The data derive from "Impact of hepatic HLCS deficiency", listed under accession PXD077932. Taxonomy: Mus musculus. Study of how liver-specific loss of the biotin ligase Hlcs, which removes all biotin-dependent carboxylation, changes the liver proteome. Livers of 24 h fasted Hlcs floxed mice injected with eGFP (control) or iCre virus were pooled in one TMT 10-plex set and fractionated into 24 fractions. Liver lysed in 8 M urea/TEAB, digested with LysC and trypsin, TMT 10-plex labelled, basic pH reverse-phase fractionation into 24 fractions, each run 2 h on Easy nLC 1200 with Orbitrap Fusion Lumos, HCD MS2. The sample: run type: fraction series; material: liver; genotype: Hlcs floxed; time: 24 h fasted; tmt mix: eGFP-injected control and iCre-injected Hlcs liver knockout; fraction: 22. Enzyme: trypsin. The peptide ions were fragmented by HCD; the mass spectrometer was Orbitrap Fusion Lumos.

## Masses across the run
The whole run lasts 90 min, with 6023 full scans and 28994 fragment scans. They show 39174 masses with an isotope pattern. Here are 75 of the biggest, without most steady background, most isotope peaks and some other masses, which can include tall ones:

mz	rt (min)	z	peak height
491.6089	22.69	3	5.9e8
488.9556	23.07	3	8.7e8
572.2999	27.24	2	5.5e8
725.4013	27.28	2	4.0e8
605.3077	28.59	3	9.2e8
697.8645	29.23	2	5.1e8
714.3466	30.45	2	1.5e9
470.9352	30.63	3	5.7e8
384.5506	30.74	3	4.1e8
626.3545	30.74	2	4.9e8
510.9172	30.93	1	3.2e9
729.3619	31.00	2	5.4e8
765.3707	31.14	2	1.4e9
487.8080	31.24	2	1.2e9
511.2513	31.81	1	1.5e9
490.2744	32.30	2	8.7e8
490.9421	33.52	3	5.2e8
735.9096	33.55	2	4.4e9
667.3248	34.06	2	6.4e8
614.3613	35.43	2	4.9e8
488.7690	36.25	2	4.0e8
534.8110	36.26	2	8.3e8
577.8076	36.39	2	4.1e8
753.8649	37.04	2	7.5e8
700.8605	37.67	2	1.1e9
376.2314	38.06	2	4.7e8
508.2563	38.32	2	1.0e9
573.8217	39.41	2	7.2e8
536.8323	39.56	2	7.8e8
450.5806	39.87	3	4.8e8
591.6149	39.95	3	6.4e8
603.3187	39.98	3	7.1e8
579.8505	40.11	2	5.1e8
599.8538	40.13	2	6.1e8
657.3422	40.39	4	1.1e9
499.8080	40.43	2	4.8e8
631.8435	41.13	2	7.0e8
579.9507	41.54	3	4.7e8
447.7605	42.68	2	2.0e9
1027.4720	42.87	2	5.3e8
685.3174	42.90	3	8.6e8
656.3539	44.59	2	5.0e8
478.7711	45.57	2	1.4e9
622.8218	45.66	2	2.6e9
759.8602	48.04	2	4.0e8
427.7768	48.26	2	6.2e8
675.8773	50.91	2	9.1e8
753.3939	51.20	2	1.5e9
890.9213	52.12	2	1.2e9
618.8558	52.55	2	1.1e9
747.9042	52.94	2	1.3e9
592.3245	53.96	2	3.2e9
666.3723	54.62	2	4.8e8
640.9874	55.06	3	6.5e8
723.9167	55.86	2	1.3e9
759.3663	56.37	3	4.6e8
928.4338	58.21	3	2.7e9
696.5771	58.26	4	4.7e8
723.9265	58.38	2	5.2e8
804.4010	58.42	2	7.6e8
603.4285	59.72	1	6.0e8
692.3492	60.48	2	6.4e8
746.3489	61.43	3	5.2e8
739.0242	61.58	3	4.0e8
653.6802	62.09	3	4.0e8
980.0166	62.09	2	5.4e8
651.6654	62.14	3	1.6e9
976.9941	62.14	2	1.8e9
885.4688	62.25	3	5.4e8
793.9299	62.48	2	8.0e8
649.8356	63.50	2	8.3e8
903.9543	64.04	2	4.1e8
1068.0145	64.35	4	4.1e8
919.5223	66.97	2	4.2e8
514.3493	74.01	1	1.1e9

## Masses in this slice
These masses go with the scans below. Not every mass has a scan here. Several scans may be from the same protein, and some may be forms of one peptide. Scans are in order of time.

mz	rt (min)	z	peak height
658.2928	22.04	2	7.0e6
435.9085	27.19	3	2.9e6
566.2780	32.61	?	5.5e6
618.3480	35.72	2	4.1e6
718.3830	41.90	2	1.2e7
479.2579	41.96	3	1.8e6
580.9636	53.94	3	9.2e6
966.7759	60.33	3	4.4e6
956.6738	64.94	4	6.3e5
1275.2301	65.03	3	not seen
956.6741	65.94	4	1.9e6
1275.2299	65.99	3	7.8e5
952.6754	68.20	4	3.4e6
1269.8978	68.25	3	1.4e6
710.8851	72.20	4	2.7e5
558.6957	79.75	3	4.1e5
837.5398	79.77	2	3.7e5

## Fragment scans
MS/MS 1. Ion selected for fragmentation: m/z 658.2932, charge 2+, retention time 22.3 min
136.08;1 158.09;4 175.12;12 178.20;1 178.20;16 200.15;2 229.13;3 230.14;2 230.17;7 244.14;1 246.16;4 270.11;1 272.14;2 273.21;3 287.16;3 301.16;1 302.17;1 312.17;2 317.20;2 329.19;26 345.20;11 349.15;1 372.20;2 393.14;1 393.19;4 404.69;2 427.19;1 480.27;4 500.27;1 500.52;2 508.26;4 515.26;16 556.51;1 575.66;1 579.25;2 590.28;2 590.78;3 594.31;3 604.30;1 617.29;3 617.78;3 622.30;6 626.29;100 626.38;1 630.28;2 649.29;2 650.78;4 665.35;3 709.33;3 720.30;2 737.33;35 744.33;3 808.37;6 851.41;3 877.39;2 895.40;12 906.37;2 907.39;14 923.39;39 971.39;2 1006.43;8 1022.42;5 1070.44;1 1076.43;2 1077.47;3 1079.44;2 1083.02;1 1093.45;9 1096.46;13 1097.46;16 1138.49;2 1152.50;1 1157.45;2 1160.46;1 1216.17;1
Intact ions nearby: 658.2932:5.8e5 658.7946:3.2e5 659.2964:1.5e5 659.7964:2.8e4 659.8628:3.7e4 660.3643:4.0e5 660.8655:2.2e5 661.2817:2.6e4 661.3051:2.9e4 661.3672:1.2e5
Peak labels: parent-CH4SO^2 = 626.29, b6 = 923.39, b4 = 737.33, y3-CH4SO = 329.19, y5-CH4SO = 515.26, y8-CH4SO = 907.39, y1 = 175.12, a6 = 895.40, b1 = 345.20, b7-CH4SO = 1006.43, whole tag = 230.17, b5 = 808.37, b3 = 622.30, y2 = 246.16, b2 = 508.26, a2 = 480.27, y1-NH3 = 158.09, y3 = 393.19, a3 = 594.31, a4 = 709.33, y2-NH3 = 229.13, b8-CH4SO = 1077.47, y7-CH4SO = 744.33, y5 = 579.25, y8 = 971.39, y6-CH4SO = 630.28, parent-H2O^2 = 649.29, b6-NH3 = 906.37, b4-NH3 = 720.30, a1 = 317.20, b3-H2O = 604.30, int(YND) = 393.14, b7 = 1070.44, immonium Y = 136.08
Putative peptide: (tmt)-DYNDADM(ox)AR (prob. 0.99)

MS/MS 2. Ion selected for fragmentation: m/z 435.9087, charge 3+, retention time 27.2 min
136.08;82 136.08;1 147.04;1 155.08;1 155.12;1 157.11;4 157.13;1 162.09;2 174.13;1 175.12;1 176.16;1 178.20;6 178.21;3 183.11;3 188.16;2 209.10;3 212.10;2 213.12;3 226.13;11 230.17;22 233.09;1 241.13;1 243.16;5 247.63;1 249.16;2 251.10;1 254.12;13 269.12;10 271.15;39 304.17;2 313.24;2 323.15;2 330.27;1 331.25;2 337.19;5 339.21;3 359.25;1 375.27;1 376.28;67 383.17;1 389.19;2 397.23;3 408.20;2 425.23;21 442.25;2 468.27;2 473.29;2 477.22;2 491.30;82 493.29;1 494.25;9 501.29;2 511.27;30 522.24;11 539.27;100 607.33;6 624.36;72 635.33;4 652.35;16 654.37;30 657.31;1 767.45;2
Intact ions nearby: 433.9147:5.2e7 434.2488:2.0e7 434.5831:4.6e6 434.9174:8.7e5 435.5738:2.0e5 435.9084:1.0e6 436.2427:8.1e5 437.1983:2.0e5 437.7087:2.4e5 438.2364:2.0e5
Peak labels: b5 = 539.27, immonium Y = 136.08, y2 = 491.30, a6 = 624.36, y1 = 376.28, b2 = 271.15, a5 = 511.27, y3 = 654.37, whole tag = 230.17, b4 = 425.23, b6 = 652.35, b2-NH3 = 254.12, b5-NH3 = 522.24, int(NPG) = 269.12, a2 = 243.16, b6-NH3 = 635.33, a4 = 397.23, b4^2 = 213.12, y2-H2O = 473.29, int(NP) = 212.10, y4 = 767.45, b4-NH3 = 408.20, b2^2 = 136.08, int(NPGN) = 383.17, int(PG) = 155.08, y1-NH3 = 359.25
Putative peptide: RNPGNLYDK(tmt) (prob. 0.99)

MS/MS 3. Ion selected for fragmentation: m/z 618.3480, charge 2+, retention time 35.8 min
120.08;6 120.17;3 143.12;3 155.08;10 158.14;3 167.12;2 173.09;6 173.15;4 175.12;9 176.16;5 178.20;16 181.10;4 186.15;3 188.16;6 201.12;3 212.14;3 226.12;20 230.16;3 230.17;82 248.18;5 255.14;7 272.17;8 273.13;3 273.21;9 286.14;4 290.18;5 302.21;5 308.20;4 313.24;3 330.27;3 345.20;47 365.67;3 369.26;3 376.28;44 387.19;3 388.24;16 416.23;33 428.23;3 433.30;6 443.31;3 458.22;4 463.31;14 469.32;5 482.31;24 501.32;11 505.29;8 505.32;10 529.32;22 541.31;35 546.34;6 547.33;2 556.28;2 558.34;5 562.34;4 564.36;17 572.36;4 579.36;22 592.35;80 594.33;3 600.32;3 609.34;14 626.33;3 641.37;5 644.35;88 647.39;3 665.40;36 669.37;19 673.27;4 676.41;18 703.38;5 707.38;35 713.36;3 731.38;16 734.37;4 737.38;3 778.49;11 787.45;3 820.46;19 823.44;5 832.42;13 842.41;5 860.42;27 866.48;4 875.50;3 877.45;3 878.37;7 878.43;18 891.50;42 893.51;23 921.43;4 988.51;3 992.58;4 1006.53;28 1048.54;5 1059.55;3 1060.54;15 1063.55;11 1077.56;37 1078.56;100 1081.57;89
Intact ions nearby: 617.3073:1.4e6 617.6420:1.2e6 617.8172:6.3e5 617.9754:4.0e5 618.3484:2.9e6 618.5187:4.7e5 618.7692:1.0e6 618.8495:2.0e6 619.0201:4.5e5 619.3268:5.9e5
Peak labels: b4 = 644.35, whole tag = 230.17, y3 = 592.35, b1 = 345.20, y1 = 376.28, y6 = 891.50, y4 = 707.38, b2 = 416.23, b6 = 860.42, b3 = 529.32, y5 = 820.46, b5 = 731.38, a2 = 388.24, parent-H2O^2 = 609.34, a6 = 832.42, a3 = 501.32, y2 = 505.32, b6-H2O = 842.41, a5 = 703.38, b5-H2O = 713.36, int(ALDS) = 387.19, b4-H2O = 626.33
Putative peptide: (tmt)-DALDSEK(tmt) (prob. 0.99)

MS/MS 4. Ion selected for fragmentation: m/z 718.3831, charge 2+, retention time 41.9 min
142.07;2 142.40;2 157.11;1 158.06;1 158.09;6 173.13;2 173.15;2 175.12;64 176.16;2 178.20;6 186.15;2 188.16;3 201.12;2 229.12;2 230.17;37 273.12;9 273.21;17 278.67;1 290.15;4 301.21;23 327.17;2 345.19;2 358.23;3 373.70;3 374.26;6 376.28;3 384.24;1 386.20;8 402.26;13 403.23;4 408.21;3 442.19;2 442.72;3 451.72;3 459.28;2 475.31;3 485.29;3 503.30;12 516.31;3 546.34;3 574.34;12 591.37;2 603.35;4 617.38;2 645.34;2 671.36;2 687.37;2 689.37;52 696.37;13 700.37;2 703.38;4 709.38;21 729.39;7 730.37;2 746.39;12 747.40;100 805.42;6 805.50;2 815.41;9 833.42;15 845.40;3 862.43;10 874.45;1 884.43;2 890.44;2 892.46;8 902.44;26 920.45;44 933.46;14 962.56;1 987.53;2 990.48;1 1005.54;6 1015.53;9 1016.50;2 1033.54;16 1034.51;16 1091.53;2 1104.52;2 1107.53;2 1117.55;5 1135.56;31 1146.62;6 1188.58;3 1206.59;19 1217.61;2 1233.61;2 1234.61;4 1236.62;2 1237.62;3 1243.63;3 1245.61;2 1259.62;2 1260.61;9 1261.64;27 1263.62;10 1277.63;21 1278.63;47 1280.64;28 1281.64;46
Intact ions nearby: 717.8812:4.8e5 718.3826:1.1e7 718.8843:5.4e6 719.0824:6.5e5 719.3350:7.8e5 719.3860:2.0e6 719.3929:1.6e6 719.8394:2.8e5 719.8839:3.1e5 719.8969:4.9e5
Peak labels: y7 = 747.40, y1 = 175.12, b5 = 689.37, b8 = 920.45, whole tag = 230.17, y11 = 1135.56, b11 = 1261.64, b8-H2O = 902.44, b1 = 301.21, parent-H2O^2 = 709.38, a1 = 273.21, b9 = 1033.54, y10 = 1034.51, b7 = 833.42, y9 = 933.46, b2 = 402.26, b4 = 574.34, b3 = 503.30, b6 = 746.39, y8 = 862.43, b9-H2O = 1015.53, y2-NH3 = 273.12, b7-H2O = 815.41, y3-NH3 = 386.20, a8 = 892.46, y7-H2O = 729.39, y1-NH3 = 158.09, a2 = 374.26, a9 = 1005.54, b10 = 1146.62, a7 = 805.42, y11-H2O = 1117.55, y2 = 290.15, y3 = 403.23, y5 = 603.35, y4 = 516.31, a3 = 475.31, a4 = 546.34, b11-H2O = 1243.63, y8-NH3 = 845.40, b3-H2O = 485.29, int(LD) = 229.12, b5-H2O = 671.36, y10-H2O = 1016.50, y7-NH3 = 730.37, int(SI-CO) = 173.13, int(SI) = 201.12, y1-H2O = 157.11, b2-H2O = 384.24
Putative peptide: (tmt)-ATTADGSSILDR (prob. 0.99)

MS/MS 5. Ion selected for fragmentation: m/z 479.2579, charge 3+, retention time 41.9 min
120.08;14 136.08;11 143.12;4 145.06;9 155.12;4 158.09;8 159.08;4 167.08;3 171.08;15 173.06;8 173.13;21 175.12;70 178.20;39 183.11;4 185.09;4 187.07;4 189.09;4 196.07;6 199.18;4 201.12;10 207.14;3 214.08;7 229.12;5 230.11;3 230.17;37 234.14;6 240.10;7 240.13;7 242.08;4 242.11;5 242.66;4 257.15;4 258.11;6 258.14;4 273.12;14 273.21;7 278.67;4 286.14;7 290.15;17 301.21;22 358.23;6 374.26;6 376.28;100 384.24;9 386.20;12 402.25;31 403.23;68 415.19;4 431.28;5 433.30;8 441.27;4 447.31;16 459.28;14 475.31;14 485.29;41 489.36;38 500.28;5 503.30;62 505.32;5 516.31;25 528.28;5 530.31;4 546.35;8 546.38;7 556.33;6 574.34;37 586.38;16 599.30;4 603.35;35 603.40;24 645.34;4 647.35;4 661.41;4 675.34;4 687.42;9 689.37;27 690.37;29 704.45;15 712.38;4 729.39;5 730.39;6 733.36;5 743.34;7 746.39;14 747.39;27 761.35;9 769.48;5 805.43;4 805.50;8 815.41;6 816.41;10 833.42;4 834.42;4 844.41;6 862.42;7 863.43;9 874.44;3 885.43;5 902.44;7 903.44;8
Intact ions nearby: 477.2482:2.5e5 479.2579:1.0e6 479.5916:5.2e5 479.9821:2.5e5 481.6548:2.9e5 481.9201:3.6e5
The same neutral mass as scan 4, at another charge and at about the same time. The peaks in common include scan 4's b7, y1, y2, y3, y4, y5, y7 and y8.
Peak labels: y1 = 175.12, y3 = 403.23, b3 = 503.30, b3-H2O = 485.29, b4 = 574.34, whole tag = 230.17, y5 = 603.35, b2 = 402.25, y6 = 690.37, b5 = 689.37, y7 = 747.39, y4 = 516.31, b1 = 301.21, int(SI-CO) = 173.13, y2 = 290.15, b6 = 746.39, a3 = 475.31, y2-NH3 = 273.12, y3-NH3 = 386.20, int(SI) = 201.12, b2-H2O = 384.24, int(GS) = 145.06, a4 = 546.35, int(DG) = 173.06, y1-NH3 = 158.09, b8-H2O iso1 = 903.44, y8 = 862.42, b8-H2O = 902.44, a1 = 273.21, b7-H2O = 815.41, b4-H2O = 556.33, a2 = 374.26, y8-H2O = 844.41, int(LD) = 229.12, y7-H2O = 729.39, int(AD) = 187.07, int(AD-CO) = 159.08, int(SI-H2O) = 183.11, b7 = 833.42, a7 = 805.43
Putative peptide: (tmt)-ATTADGSSILDR (prob. 0.99)

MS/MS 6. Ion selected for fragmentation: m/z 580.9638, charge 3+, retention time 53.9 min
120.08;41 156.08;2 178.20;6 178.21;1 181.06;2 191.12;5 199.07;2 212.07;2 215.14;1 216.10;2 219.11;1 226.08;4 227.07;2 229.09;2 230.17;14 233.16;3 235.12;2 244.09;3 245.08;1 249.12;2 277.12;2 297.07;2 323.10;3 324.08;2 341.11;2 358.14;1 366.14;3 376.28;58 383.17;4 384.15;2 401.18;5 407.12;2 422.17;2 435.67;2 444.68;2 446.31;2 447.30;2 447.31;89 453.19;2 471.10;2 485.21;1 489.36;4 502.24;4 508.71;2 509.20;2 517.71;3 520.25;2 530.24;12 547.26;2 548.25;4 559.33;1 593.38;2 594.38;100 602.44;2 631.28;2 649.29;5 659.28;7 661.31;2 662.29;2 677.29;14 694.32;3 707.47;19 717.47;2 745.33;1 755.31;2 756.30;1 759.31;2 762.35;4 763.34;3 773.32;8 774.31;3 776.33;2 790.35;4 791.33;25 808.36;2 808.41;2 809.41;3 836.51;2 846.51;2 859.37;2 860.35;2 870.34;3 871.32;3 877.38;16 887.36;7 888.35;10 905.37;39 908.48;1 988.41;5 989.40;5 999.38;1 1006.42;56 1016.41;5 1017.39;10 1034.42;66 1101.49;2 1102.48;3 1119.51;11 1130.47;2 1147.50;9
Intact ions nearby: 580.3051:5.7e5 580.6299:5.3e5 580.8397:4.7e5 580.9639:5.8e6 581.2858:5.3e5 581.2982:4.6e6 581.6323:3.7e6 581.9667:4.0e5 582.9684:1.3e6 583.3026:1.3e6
Peak labels: y3 = 594.38, y2 = 447.31, b8 = 1034.42, y1 = 376.28, a8 = 1006.42, immonium F = 120.08, b7 = 905.37, b6 = 791.33, y4 = 707.47, a7 = 877.38, whole tag = 230.17, b5 = 677.29, b4-H2O = 530.24, a9 = 1119.51, b7-NH3 = 888.35, b8-NH3 = 1017.39, b9 = 1147.50, b6-H2O = 773.32, b5-H2O = 659.28, b7-H2O = 887.36, b3 = 401.18, b8-H2O = 1016.41, a5 = 649.29, int(FA-CO) = 191.12, int(EN-H2O) = 226.08, b4 = 548.25, b3-H2O = 383.17, b8^2 = 517.71, b6-NH3 = 774.31, a6 = 763.34, int(EN) = 244.09, b7^2 = 453.19, b9-NH3 = 1130.47, a4 = 520.25, b7-NH3^2 = 444.68, b2-H2O = 227.07, b3-NH3 = 384.15, y5 = 836.51, int(FE-CO) = 249.12, int(RFEN) = 547.26, b8-NH3^2 = 509.20, int(NN) = 229.09, int(FE) = 277.12, b8-H2O^2 = 508.71, int(EN-CO) = 216.10, int(FA) = 219.11, b2 = 245.08, int(ENN) = 358.14
Putative peptide: EDRFENNELFAK(tmt) (prob. 0.99)

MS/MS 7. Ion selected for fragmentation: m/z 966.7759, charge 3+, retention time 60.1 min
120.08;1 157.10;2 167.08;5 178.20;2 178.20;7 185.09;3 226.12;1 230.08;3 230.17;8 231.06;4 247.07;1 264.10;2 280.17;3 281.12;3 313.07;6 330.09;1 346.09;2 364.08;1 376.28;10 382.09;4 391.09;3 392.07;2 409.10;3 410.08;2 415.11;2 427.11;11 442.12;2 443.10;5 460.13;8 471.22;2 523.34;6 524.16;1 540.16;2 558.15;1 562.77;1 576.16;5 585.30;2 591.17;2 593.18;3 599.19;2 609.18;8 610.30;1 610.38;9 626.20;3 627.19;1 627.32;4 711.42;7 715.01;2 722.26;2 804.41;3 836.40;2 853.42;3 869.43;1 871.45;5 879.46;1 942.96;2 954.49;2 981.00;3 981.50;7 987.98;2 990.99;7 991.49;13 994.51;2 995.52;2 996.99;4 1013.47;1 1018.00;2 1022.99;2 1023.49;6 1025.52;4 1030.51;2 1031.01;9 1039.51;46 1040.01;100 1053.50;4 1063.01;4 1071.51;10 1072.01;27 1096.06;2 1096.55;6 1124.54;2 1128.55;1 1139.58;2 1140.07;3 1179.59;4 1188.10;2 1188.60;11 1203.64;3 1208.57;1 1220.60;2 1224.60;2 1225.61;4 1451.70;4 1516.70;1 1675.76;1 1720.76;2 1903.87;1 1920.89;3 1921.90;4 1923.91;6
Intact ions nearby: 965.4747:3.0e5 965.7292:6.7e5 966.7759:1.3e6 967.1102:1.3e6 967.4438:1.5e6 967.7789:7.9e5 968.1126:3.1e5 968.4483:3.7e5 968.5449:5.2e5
Peak labels: no ion series assigned
Putative peptide: no confident match

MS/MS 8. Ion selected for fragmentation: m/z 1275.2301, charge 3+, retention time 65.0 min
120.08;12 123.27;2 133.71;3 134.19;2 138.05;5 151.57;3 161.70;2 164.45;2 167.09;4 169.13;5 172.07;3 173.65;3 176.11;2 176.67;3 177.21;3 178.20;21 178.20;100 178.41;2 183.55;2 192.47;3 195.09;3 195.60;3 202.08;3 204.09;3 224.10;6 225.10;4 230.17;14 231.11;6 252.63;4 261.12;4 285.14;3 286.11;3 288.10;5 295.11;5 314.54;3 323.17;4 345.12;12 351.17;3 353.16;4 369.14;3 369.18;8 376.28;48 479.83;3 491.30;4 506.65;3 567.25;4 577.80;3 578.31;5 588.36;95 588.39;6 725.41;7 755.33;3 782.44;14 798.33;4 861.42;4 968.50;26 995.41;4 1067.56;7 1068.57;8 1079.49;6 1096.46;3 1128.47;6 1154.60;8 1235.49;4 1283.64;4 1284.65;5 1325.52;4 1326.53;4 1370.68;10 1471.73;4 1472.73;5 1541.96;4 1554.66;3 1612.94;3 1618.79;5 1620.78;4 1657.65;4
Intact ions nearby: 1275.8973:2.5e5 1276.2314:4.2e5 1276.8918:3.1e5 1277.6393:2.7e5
Peak labels: y3 = 588.36, y1 = 376.28, y7 = 968.50, whole tag = 230.17, y5 = 782.44, immonium F = 120.08, b3 = 345.12, y11 = 1370.68, y9 = 1154.60, int(GPVD) = 369.18, y8 iso1 = 1068.57, y8 = 1067.56, y4 = 725.41, y12 iso1 = 1472.73, int(FM(ox)) = 295.11, y10 iso1 = 1284.65, y9^2 iso1 = 578.31, y13 = 1618.79, b2 = 288.10, y12 = 1471.73, int(GH-CO) = 167.09, y2 = 491.30, b24-H2O^2 = 1326.53, y10 = 1283.64, b12 = 1325.52, int(HS) = 225.10, y9^2 = 577.80, int(GH) = 195.09, int(NG) = 172.07
Putative peptide: (ac)-MNGPVDGLC(cam)DHSLSEEGAFM(ox)FTSESVGEGHPDK(tmt) (prob. 0.90)

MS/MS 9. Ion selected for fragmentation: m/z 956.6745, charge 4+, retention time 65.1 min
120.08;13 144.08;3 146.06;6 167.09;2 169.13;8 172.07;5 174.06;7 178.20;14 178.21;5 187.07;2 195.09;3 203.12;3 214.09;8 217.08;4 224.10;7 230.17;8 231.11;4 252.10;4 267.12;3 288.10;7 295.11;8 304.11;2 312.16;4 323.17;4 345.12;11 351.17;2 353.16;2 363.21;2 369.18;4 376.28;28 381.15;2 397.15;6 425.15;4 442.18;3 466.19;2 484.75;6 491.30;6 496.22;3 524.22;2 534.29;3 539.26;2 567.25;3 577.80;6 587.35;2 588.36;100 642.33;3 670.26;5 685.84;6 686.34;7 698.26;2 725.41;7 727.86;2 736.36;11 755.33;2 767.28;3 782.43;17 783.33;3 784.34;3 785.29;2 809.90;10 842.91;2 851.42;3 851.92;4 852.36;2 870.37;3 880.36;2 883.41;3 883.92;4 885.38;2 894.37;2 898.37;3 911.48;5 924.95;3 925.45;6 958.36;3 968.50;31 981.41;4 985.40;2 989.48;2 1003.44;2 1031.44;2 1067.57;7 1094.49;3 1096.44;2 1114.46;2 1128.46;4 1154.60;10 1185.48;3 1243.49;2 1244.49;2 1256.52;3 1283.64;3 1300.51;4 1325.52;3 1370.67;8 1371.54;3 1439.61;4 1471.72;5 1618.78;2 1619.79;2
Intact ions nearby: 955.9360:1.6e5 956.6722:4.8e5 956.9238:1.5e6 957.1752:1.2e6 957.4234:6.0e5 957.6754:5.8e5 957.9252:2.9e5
Same neutral mass as scan 8, at another charge and at about the same time. The peaks in common include scan 8's y7, y8, y9, y9^2, y10, y11, y12 and y13.
Peak labels: y3 = 588.36, y7 = 968.50, y1 = 376.28, y5 = 782.43, immonium F = 120.08, y12^2 = 736.36, b3 = 345.12, y9 = 1154.60, y13^2 = 809.90, y11 = 1370.67, whole tag = 230.17, int(FM(ox)) = 295.11, y11^2 iso1 = 686.34, b2 = 288.10, b1 = 174.06, y8 = 1067.57, y4 = 725.41, y11^2 = 685.84, a1 = 146.06, y2 = 491.30, y7^2 = 484.75, y9^2 = 577.80, y6 = 911.48, int(NG) = 172.07, y12 = 1471.72, int(GPVD) = 369.18, y14-CH4SO^2 iso1 = 851.92, int(PVD) = 312.16, b4-NH3 = 425.15, int(SE) = 217.08, y14^2 iso1 = 883.92, y14-CH4SO^2 = 851.42, y8^2 = 534.29, b12 = 1325.52, int(NG-CO) = 144.08, int(GH) = 195.09, y10 = 1283.64, b4 = 442.18, y10^2 = 642.33, y14^2 = 883.41, int(FM(ox)-CO) = 267.12, b5-NH3 = 524.22, y13 iso1 = 1619.79, int(GH-CO) = 167.09, y13 = 1618.78, int(SES) = 304.11, int(EG) = 187.07, int(GEGH) = 381.15, y4^2 = 363.21
Putative peptide: (ac)-MNGPVDGLC(cam)DHSLSEEGAFM(ox)FTSESVGEGHPDK(tmt) (prob. 0.99)

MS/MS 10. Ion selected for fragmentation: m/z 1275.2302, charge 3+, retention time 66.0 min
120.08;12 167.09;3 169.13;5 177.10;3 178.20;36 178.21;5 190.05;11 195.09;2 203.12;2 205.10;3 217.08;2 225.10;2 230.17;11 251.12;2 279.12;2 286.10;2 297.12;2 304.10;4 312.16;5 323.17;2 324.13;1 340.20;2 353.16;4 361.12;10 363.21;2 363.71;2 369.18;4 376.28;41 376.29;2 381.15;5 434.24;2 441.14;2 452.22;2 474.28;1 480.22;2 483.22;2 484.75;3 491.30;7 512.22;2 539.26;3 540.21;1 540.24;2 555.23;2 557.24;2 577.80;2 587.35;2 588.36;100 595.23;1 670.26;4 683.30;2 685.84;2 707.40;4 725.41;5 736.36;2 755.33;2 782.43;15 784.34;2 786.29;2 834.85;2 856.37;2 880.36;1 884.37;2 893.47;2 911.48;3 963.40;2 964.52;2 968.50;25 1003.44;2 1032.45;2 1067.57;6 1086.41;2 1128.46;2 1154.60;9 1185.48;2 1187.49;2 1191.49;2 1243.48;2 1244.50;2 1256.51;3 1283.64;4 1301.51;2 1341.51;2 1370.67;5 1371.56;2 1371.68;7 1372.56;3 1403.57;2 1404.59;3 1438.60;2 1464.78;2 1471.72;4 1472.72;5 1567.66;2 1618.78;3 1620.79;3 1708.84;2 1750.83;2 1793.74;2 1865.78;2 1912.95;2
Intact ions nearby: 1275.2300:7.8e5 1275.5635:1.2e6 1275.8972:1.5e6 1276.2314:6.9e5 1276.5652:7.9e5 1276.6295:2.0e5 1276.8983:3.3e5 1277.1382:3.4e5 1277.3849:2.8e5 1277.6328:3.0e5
The same neutral mass as scan 9, in a different charge state. A modification may sit on another residue here, which would move the fragments between the two sites. Recurring here: scan 9's y9, y9^2, y10, y11, y11^2, y12, y12^2 and y13.
Peak labels: y3 = 588.36, y1 = 376.28, y7 = 968.50, y5 = 782.43, immonium F = 120.08, b1 = 190.05, whole tag = 230.17, b3 = 361.12, y9 = 1154.60, y11 iso1 = 1371.68, y2 = 491.30, y8 = 1067.57, y4 = 725.41, y12 iso1 = 1472.72, y11 = 1370.67, int(PVD) = 312.16, int(GEGH) = 381.15, y12 = 1471.72, b2 = 304.10, int(GPVD) = 369.18, y10 = 1283.64, y4-H2O = 707.40, y13 = 1618.78, y6 = 911.48, y7^2 = 484.75, int(GH-CO) = 167.09, y9^2 = 577.80, int(SE) = 217.08, int(GH) = 195.09, y11^2 = 685.84, b4-NH3 = 441.14, int(FM-CO) = 251.12, b3-CH4SO = 297.12, y6-H2O = 893.47, b5 = 557.24, y12^2 = 736.36, b12 = 1341.51, int(FM) = 279.12, int(HS) = 225.10, y4^2 = 363.21, int(EGH) = 324.13, b5-NH3 = 540.21, y2-NH3 = 474.28
Putative peptide: (ac)-M(ox)NGPVDGLC(cam)DHSLSEEGAFMFTSESVGEGHPDK(tmt) (prob. 0.99)

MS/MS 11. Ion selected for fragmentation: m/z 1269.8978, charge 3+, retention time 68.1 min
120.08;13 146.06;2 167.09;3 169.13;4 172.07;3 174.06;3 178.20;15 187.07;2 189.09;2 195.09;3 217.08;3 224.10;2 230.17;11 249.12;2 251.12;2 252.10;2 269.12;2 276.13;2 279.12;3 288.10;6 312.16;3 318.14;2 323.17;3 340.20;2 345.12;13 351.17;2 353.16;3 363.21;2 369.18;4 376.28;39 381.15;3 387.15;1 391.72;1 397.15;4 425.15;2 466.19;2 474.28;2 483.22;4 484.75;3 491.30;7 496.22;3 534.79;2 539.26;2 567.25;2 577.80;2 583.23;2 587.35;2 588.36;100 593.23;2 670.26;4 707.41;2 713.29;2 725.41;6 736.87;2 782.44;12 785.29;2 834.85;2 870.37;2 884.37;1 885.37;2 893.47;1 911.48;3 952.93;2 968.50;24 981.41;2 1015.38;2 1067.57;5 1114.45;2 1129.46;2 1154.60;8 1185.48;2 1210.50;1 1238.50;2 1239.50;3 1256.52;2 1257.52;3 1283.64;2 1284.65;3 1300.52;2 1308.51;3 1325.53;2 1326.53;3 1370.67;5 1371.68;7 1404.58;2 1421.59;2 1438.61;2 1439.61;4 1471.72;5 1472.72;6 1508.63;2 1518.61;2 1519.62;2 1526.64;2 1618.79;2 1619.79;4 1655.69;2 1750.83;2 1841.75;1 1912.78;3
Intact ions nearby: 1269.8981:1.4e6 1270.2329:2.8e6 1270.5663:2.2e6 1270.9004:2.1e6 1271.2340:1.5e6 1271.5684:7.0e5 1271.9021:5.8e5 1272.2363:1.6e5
Against scan 8, this peptide measures about 16.00 Da lighter. The peaks in common include scan 8's y7, y8, y9, y9^2, y10, y11, y12 and y13.
Peak labels: y3 = 588.36, y1 = 376.28, y7 = 968.50, immonium F = 120.08, b3 = 345.12, y5 = 782.44, whole tag = 230.17, y9 = 1154.60, y2 = 491.30, y11 iso1 = 1371.68, b2 = 288.10, y12 iso1 = 1472.72, y4 = 725.41, y11 = 1370.67, y12 = 1471.72, y8 = 1067.57, int(GPVD) = 369.18, y13 iso1 = 1619.79, int(PVD) = 312.16, int(GEGH) = 381.15, b1 = 174.06, int(GH) = 195.09, b11 iso1 = 1239.50, int(FM) = 279.12, int(GH-CO) = 167.09, b12 iso1 = 1326.53, b12-NH3 = 1308.51, int(SE) = 217.08, y10 iso1 = 1284.65, int(NG) = 172.07, y6 = 911.48, y7^2 = 484.75, y10 = 1283.64, y4^2 = 363.21, int(FM-CO) = 251.12, b13-NH3 = 1421.59, y13 = 1618.79, b4-NH3 = 425.15, b13 = 1438.61, b11 = 1238.50, b12 = 1325.53, int(NGP) = 269.12, int(FT) = 249.12, b14-NH3 = 1508.63, y2-NH3 = 474.28, b7 = 713.29, int(TS) = 189.09, int(GAF) = 276.13, y9^2 = 577.80, y4-H2O = 707.41, int(EG) = 187.07, a1 = 146.06, b22-H2O^2 = 1210.50, y6-H2O = 893.47, y5^2 = 391.72, int(EEGA) = 387.15
Putative peptide: (ac)-MNGPVDGLC(cam)DHSLSEEGAFMFTSESVGEGHPDK(tmt) (prob. 0.99)

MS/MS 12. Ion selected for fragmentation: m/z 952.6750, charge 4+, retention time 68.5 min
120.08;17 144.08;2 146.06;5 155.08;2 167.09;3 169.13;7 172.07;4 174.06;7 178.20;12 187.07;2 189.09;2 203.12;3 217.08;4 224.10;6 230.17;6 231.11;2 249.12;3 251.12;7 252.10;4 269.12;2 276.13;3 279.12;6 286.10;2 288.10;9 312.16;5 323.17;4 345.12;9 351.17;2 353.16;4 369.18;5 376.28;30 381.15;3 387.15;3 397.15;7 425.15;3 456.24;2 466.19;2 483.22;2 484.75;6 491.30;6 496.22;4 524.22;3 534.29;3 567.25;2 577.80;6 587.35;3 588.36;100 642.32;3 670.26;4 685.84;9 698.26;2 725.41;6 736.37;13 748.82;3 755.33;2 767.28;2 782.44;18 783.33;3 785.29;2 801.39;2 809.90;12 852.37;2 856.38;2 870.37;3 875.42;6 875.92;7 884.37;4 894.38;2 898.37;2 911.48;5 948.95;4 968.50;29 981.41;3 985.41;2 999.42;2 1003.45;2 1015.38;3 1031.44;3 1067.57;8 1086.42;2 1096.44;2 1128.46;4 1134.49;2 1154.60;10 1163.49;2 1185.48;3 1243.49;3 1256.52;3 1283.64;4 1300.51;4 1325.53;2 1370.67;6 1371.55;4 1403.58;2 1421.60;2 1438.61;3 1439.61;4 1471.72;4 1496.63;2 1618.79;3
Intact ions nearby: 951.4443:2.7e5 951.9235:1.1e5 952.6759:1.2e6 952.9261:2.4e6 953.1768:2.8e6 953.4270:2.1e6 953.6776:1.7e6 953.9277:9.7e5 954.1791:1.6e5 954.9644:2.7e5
The same neutral mass as scan 11, in a different charge state and at about the same time. Shared peaks include scan 11's y7^2, y8, y9, y9^2, y10, y11, y12 and y13.
Peak labels: y3 = 588.36, y1 = 376.28, y7 = 968.50, y5 = 782.44, immonium F = 120.08, y12^2 = 736.37, y13^2 = 809.90, y9 = 1154.60, y11^2 = 685.84, b3 = 345.12, b2 = 288.10, y8 = 1067.57, y14^2 iso1 = 875.92, b1 = 174.06, int(FM-CO) = 251.12, y7^2 = 484.75, whole tag = 230.17, y11 = 1370.67, y14^2 = 875.42, y4 = 725.41, y9^2 = 577.80, int(FM) = 279.12, y2 = 491.30, a1 = 146.06, int(GPVD) = 369.18, int(PVD) = 312.16, y6 = 911.48, y12 = 1471.72, int(NG) = 172.07, y10 = 1283.64, int(SE) = 217.08, y15^2 = 948.95, b13 iso1 = 1439.61, b4-NH3 = 425.15, y8^2 = 534.29, int(EEGA) = 387.15, int(FT) = 249.12, y13 = 1618.79, int(GEGH) = 381.15, int(GAF) = 276.13, b5-NH3 = 524.22, y10^2 = 642.32, b13 = 1438.61, y6^2 = 456.24, int(GP) = 155.08, int(NG-CO) = 144.08, int(NGP) = 269.12, int(FT-H2O) = 231.11, int(TS) = 189.09, b12 = 1325.53, int(EG) = 187.07
Putative peptide: (ac)-MNGPVDGLC(cam)DHSLSEEGAFMFTSESVGEGHPDK(tmt) (prob. 0.99)

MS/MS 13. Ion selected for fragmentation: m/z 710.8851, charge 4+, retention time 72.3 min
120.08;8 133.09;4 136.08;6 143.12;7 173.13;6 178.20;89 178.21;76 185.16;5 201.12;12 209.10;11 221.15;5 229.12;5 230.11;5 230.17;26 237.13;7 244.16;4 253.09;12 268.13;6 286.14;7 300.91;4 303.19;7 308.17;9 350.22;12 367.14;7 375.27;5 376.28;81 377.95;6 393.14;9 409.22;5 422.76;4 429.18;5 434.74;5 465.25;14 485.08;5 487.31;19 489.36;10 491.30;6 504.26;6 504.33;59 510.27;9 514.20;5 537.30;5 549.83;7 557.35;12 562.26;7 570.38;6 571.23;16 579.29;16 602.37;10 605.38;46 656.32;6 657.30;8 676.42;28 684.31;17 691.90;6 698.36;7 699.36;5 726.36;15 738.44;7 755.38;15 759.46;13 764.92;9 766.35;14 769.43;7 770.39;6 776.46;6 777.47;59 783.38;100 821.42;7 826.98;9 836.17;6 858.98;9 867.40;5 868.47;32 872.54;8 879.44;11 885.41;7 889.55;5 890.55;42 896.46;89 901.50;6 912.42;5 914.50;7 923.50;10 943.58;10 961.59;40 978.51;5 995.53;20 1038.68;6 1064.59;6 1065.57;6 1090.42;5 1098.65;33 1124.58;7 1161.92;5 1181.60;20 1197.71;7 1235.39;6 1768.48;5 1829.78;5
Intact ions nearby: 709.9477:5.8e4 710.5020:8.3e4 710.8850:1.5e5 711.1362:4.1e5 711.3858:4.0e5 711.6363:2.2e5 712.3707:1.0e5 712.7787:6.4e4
Peak labels: b7 = 783.38, b8 = 896.46, y1 = 376.28, y2 = 504.33, y5 = 777.47, y3 = 605.38, y6 = 890.55, y7 = 961.59, y8 = 1098.65, a8 = 868.47, y4 = 676.42, whole tag = 230.17, b9 = 995.53, b11 = 1181.60, y2-NH3 = 487.31, b5 = 579.29, a7 = 755.38, b6 = 726.36, b4 = 465.25, b7-NH3 = 766.35, y5-H2O = 759.46, b3 = 350.22, int(TV) = 201.12, int(HD) = 253.09, int(HA) = 209.10, b8-NH3 = 879.44, y7-H2O = 943.58, y15^2 = 923.50, y14^2 = 858.98, int(VHA) = 308.17, y14-CH4SO^2 = 826.98, y12-H2O^2 = 764.92, y6-H2O = 872.54, immonium F = 120.08, int(HDN) = 367.14, y9 = 1197.71, b10 = 1124.58, y8^2 = 549.83, a6 = 698.36, y3^2 = 303.19, int(VEG) = 286.14, int(VH) = 237.13, b5-NH3 = 562.26, y11-NH3^2 = 691.90, int(TV-CO) = 173.13, int(VEG-H2O) = 268.13, b9-NH3 = 978.51, int(VE) = 229.12, int(TQ) = 230.11, int(HDNF) = 514.20, a2 = 185.16, int(TVHA) = 409.22, y2-NH3^2 = 244.16
Putative peptide: VIHDNFGIVEGLM(ox)TTVHAITATQK(tmt) (prob. 0.99)

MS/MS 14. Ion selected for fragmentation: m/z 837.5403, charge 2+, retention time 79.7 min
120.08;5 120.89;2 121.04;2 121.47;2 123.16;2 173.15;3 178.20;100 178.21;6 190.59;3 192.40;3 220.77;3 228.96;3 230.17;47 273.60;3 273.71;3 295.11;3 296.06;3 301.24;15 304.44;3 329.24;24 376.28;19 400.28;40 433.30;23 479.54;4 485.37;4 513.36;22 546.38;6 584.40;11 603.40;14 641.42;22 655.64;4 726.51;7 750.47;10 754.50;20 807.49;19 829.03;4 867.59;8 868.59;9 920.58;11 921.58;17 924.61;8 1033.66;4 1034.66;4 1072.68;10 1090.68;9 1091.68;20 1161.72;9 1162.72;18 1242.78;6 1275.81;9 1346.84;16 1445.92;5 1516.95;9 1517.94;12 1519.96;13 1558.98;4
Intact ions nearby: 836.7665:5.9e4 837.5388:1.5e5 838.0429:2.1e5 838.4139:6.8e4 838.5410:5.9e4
Peak labels: whole tag = 230.17, b2 = 400.28, b1 = 329.24, y2 = 433.30, b3 = 513.36, b5 = 641.42, b6 = 754.50, y6 = 807.49, y1 = 376.28, a1 = 301.24, y4 = 603.40, b4 = 584.40, y7 = 920.58, y5 = 750.47, y9 = 1090.68, y10 = 1161.72, b7 = 867.59, b8 = 924.61, a6 = 726.51, y3 = 546.38, immonium F = 120.08, a3 = 485.37, y8 iso1 = 1034.66, y8 = 1033.66, parent-NH3^2 = 829.03
Putative peptide: (tmt)-VALAGLLGFGLGK(tmt) (prob. 0.99)

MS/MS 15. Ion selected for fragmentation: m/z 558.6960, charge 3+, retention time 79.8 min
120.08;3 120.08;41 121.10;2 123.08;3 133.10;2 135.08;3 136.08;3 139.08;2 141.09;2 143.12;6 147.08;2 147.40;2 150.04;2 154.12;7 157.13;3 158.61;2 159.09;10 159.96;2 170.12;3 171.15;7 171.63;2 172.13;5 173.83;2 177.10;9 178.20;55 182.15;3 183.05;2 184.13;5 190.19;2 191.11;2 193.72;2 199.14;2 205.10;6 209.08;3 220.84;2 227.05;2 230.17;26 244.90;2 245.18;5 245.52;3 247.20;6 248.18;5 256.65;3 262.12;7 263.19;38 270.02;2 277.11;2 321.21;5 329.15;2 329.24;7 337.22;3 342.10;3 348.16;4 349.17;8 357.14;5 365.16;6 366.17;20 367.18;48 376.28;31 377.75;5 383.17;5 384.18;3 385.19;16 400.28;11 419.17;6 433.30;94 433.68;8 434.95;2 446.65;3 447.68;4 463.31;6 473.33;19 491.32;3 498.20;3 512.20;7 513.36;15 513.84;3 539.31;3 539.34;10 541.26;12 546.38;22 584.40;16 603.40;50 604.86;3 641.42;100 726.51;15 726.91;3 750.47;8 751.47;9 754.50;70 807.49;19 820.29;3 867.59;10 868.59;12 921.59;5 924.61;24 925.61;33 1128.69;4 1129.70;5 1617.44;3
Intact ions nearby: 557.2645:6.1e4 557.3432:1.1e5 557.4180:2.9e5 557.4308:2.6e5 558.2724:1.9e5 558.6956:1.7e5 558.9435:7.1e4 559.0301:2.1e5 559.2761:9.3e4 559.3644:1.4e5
Same neutral mass as scan 14, at another charge and at about the same time. The peaks in common include scan 14's b7, b8, y1, y2, y3, y4, y5 and y6.
Peak labels: b5 = 641.42, y2 = 433.30, b6 = 754.50, y4 = 603.40, immonium F = 120.08, y1 = 376.28, whole tag = 230.17, b8 = 924.61, y3 = 546.38, y6 = 807.49, b4 = 584.40, b3 = 513.36, a6 = 726.51, b2 = 400.28, b7 = 867.59, int(GF-CO) = 177.10, y5 = 750.47, int(GFG) = 262.12, b1 = 329.24, int(GF) = 205.10, b10 iso1 = 1129.70, b10 = 1128.69
Putative peptide: (tmt)-VALAGLLGFGLGK(tmt) (prob. 0.99)

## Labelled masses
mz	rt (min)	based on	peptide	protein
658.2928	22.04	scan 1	(tmt)-DYNDADM(ox)AR	Mesd
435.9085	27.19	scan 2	RNPGNLYDK(tmt)	Stt3b
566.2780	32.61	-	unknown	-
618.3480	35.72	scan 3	(tmt)-DALDSEK(tmt)	Diaph1
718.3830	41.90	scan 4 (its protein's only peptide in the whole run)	(tmt)-ATTADGSSILDR	Cops4 (rests on one peptide)
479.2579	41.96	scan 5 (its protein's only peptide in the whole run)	(tmt)-ATTADGSSILDR	Cops4 (rests on one peptide)
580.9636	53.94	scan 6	EDRFENNELFAK(tmt)	Diaph1
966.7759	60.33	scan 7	unknown	-
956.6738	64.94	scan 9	(ac)-MNGPVDGLC(cam)DHSLSEEGAFM(ox)FTSESVGEGHPDK(tmt)	Mat1a
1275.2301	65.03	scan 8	(ac)-MNGPVDGLC(cam)DHSLSEEGAFM(ox)FTSESVGEGHPDK(tmt)	Mat1a
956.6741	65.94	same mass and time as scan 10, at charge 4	(ac)-M(ox)NGPVDGLC(cam)DHSLSEEGAFMFTSESVGEGHPDK(tmt)	Mat1a
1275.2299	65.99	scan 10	(ac)-M(ox)NGPVDGLC(cam)DHSLSEEGAFMFTSESVGEGHPDK(tmt)	Mat1a
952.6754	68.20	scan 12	(ac)-MNGPVDGLC(cam)DHSLSEEGAFMFTSESVGEGHPDK(tmt)	Mat1a
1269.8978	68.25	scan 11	(ac)-MNGPVDGLC(cam)DHSLSEEGAFMFTSESVGEGHPDK(tmt)	Mat1a
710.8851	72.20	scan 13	VIHDNFGIVEGLM(ox)TTVHAITATQK(tmt)	Gapdh
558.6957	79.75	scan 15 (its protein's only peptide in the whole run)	(tmt)-VALAGLLGFGLGK(tmt)	Ociad2 (rests on one peptide)
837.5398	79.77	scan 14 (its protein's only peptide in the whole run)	(tmt)-VALAGLLGFGLGK(tmt)	Ociad2 (rests on one peptide)

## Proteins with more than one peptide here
- Scans 3 and 6: 2 peptides of Protein diaphanous homolog 1 (Diaph1, O08808). These scans cover residues 512-518 and 786-797 of its 1255 residues.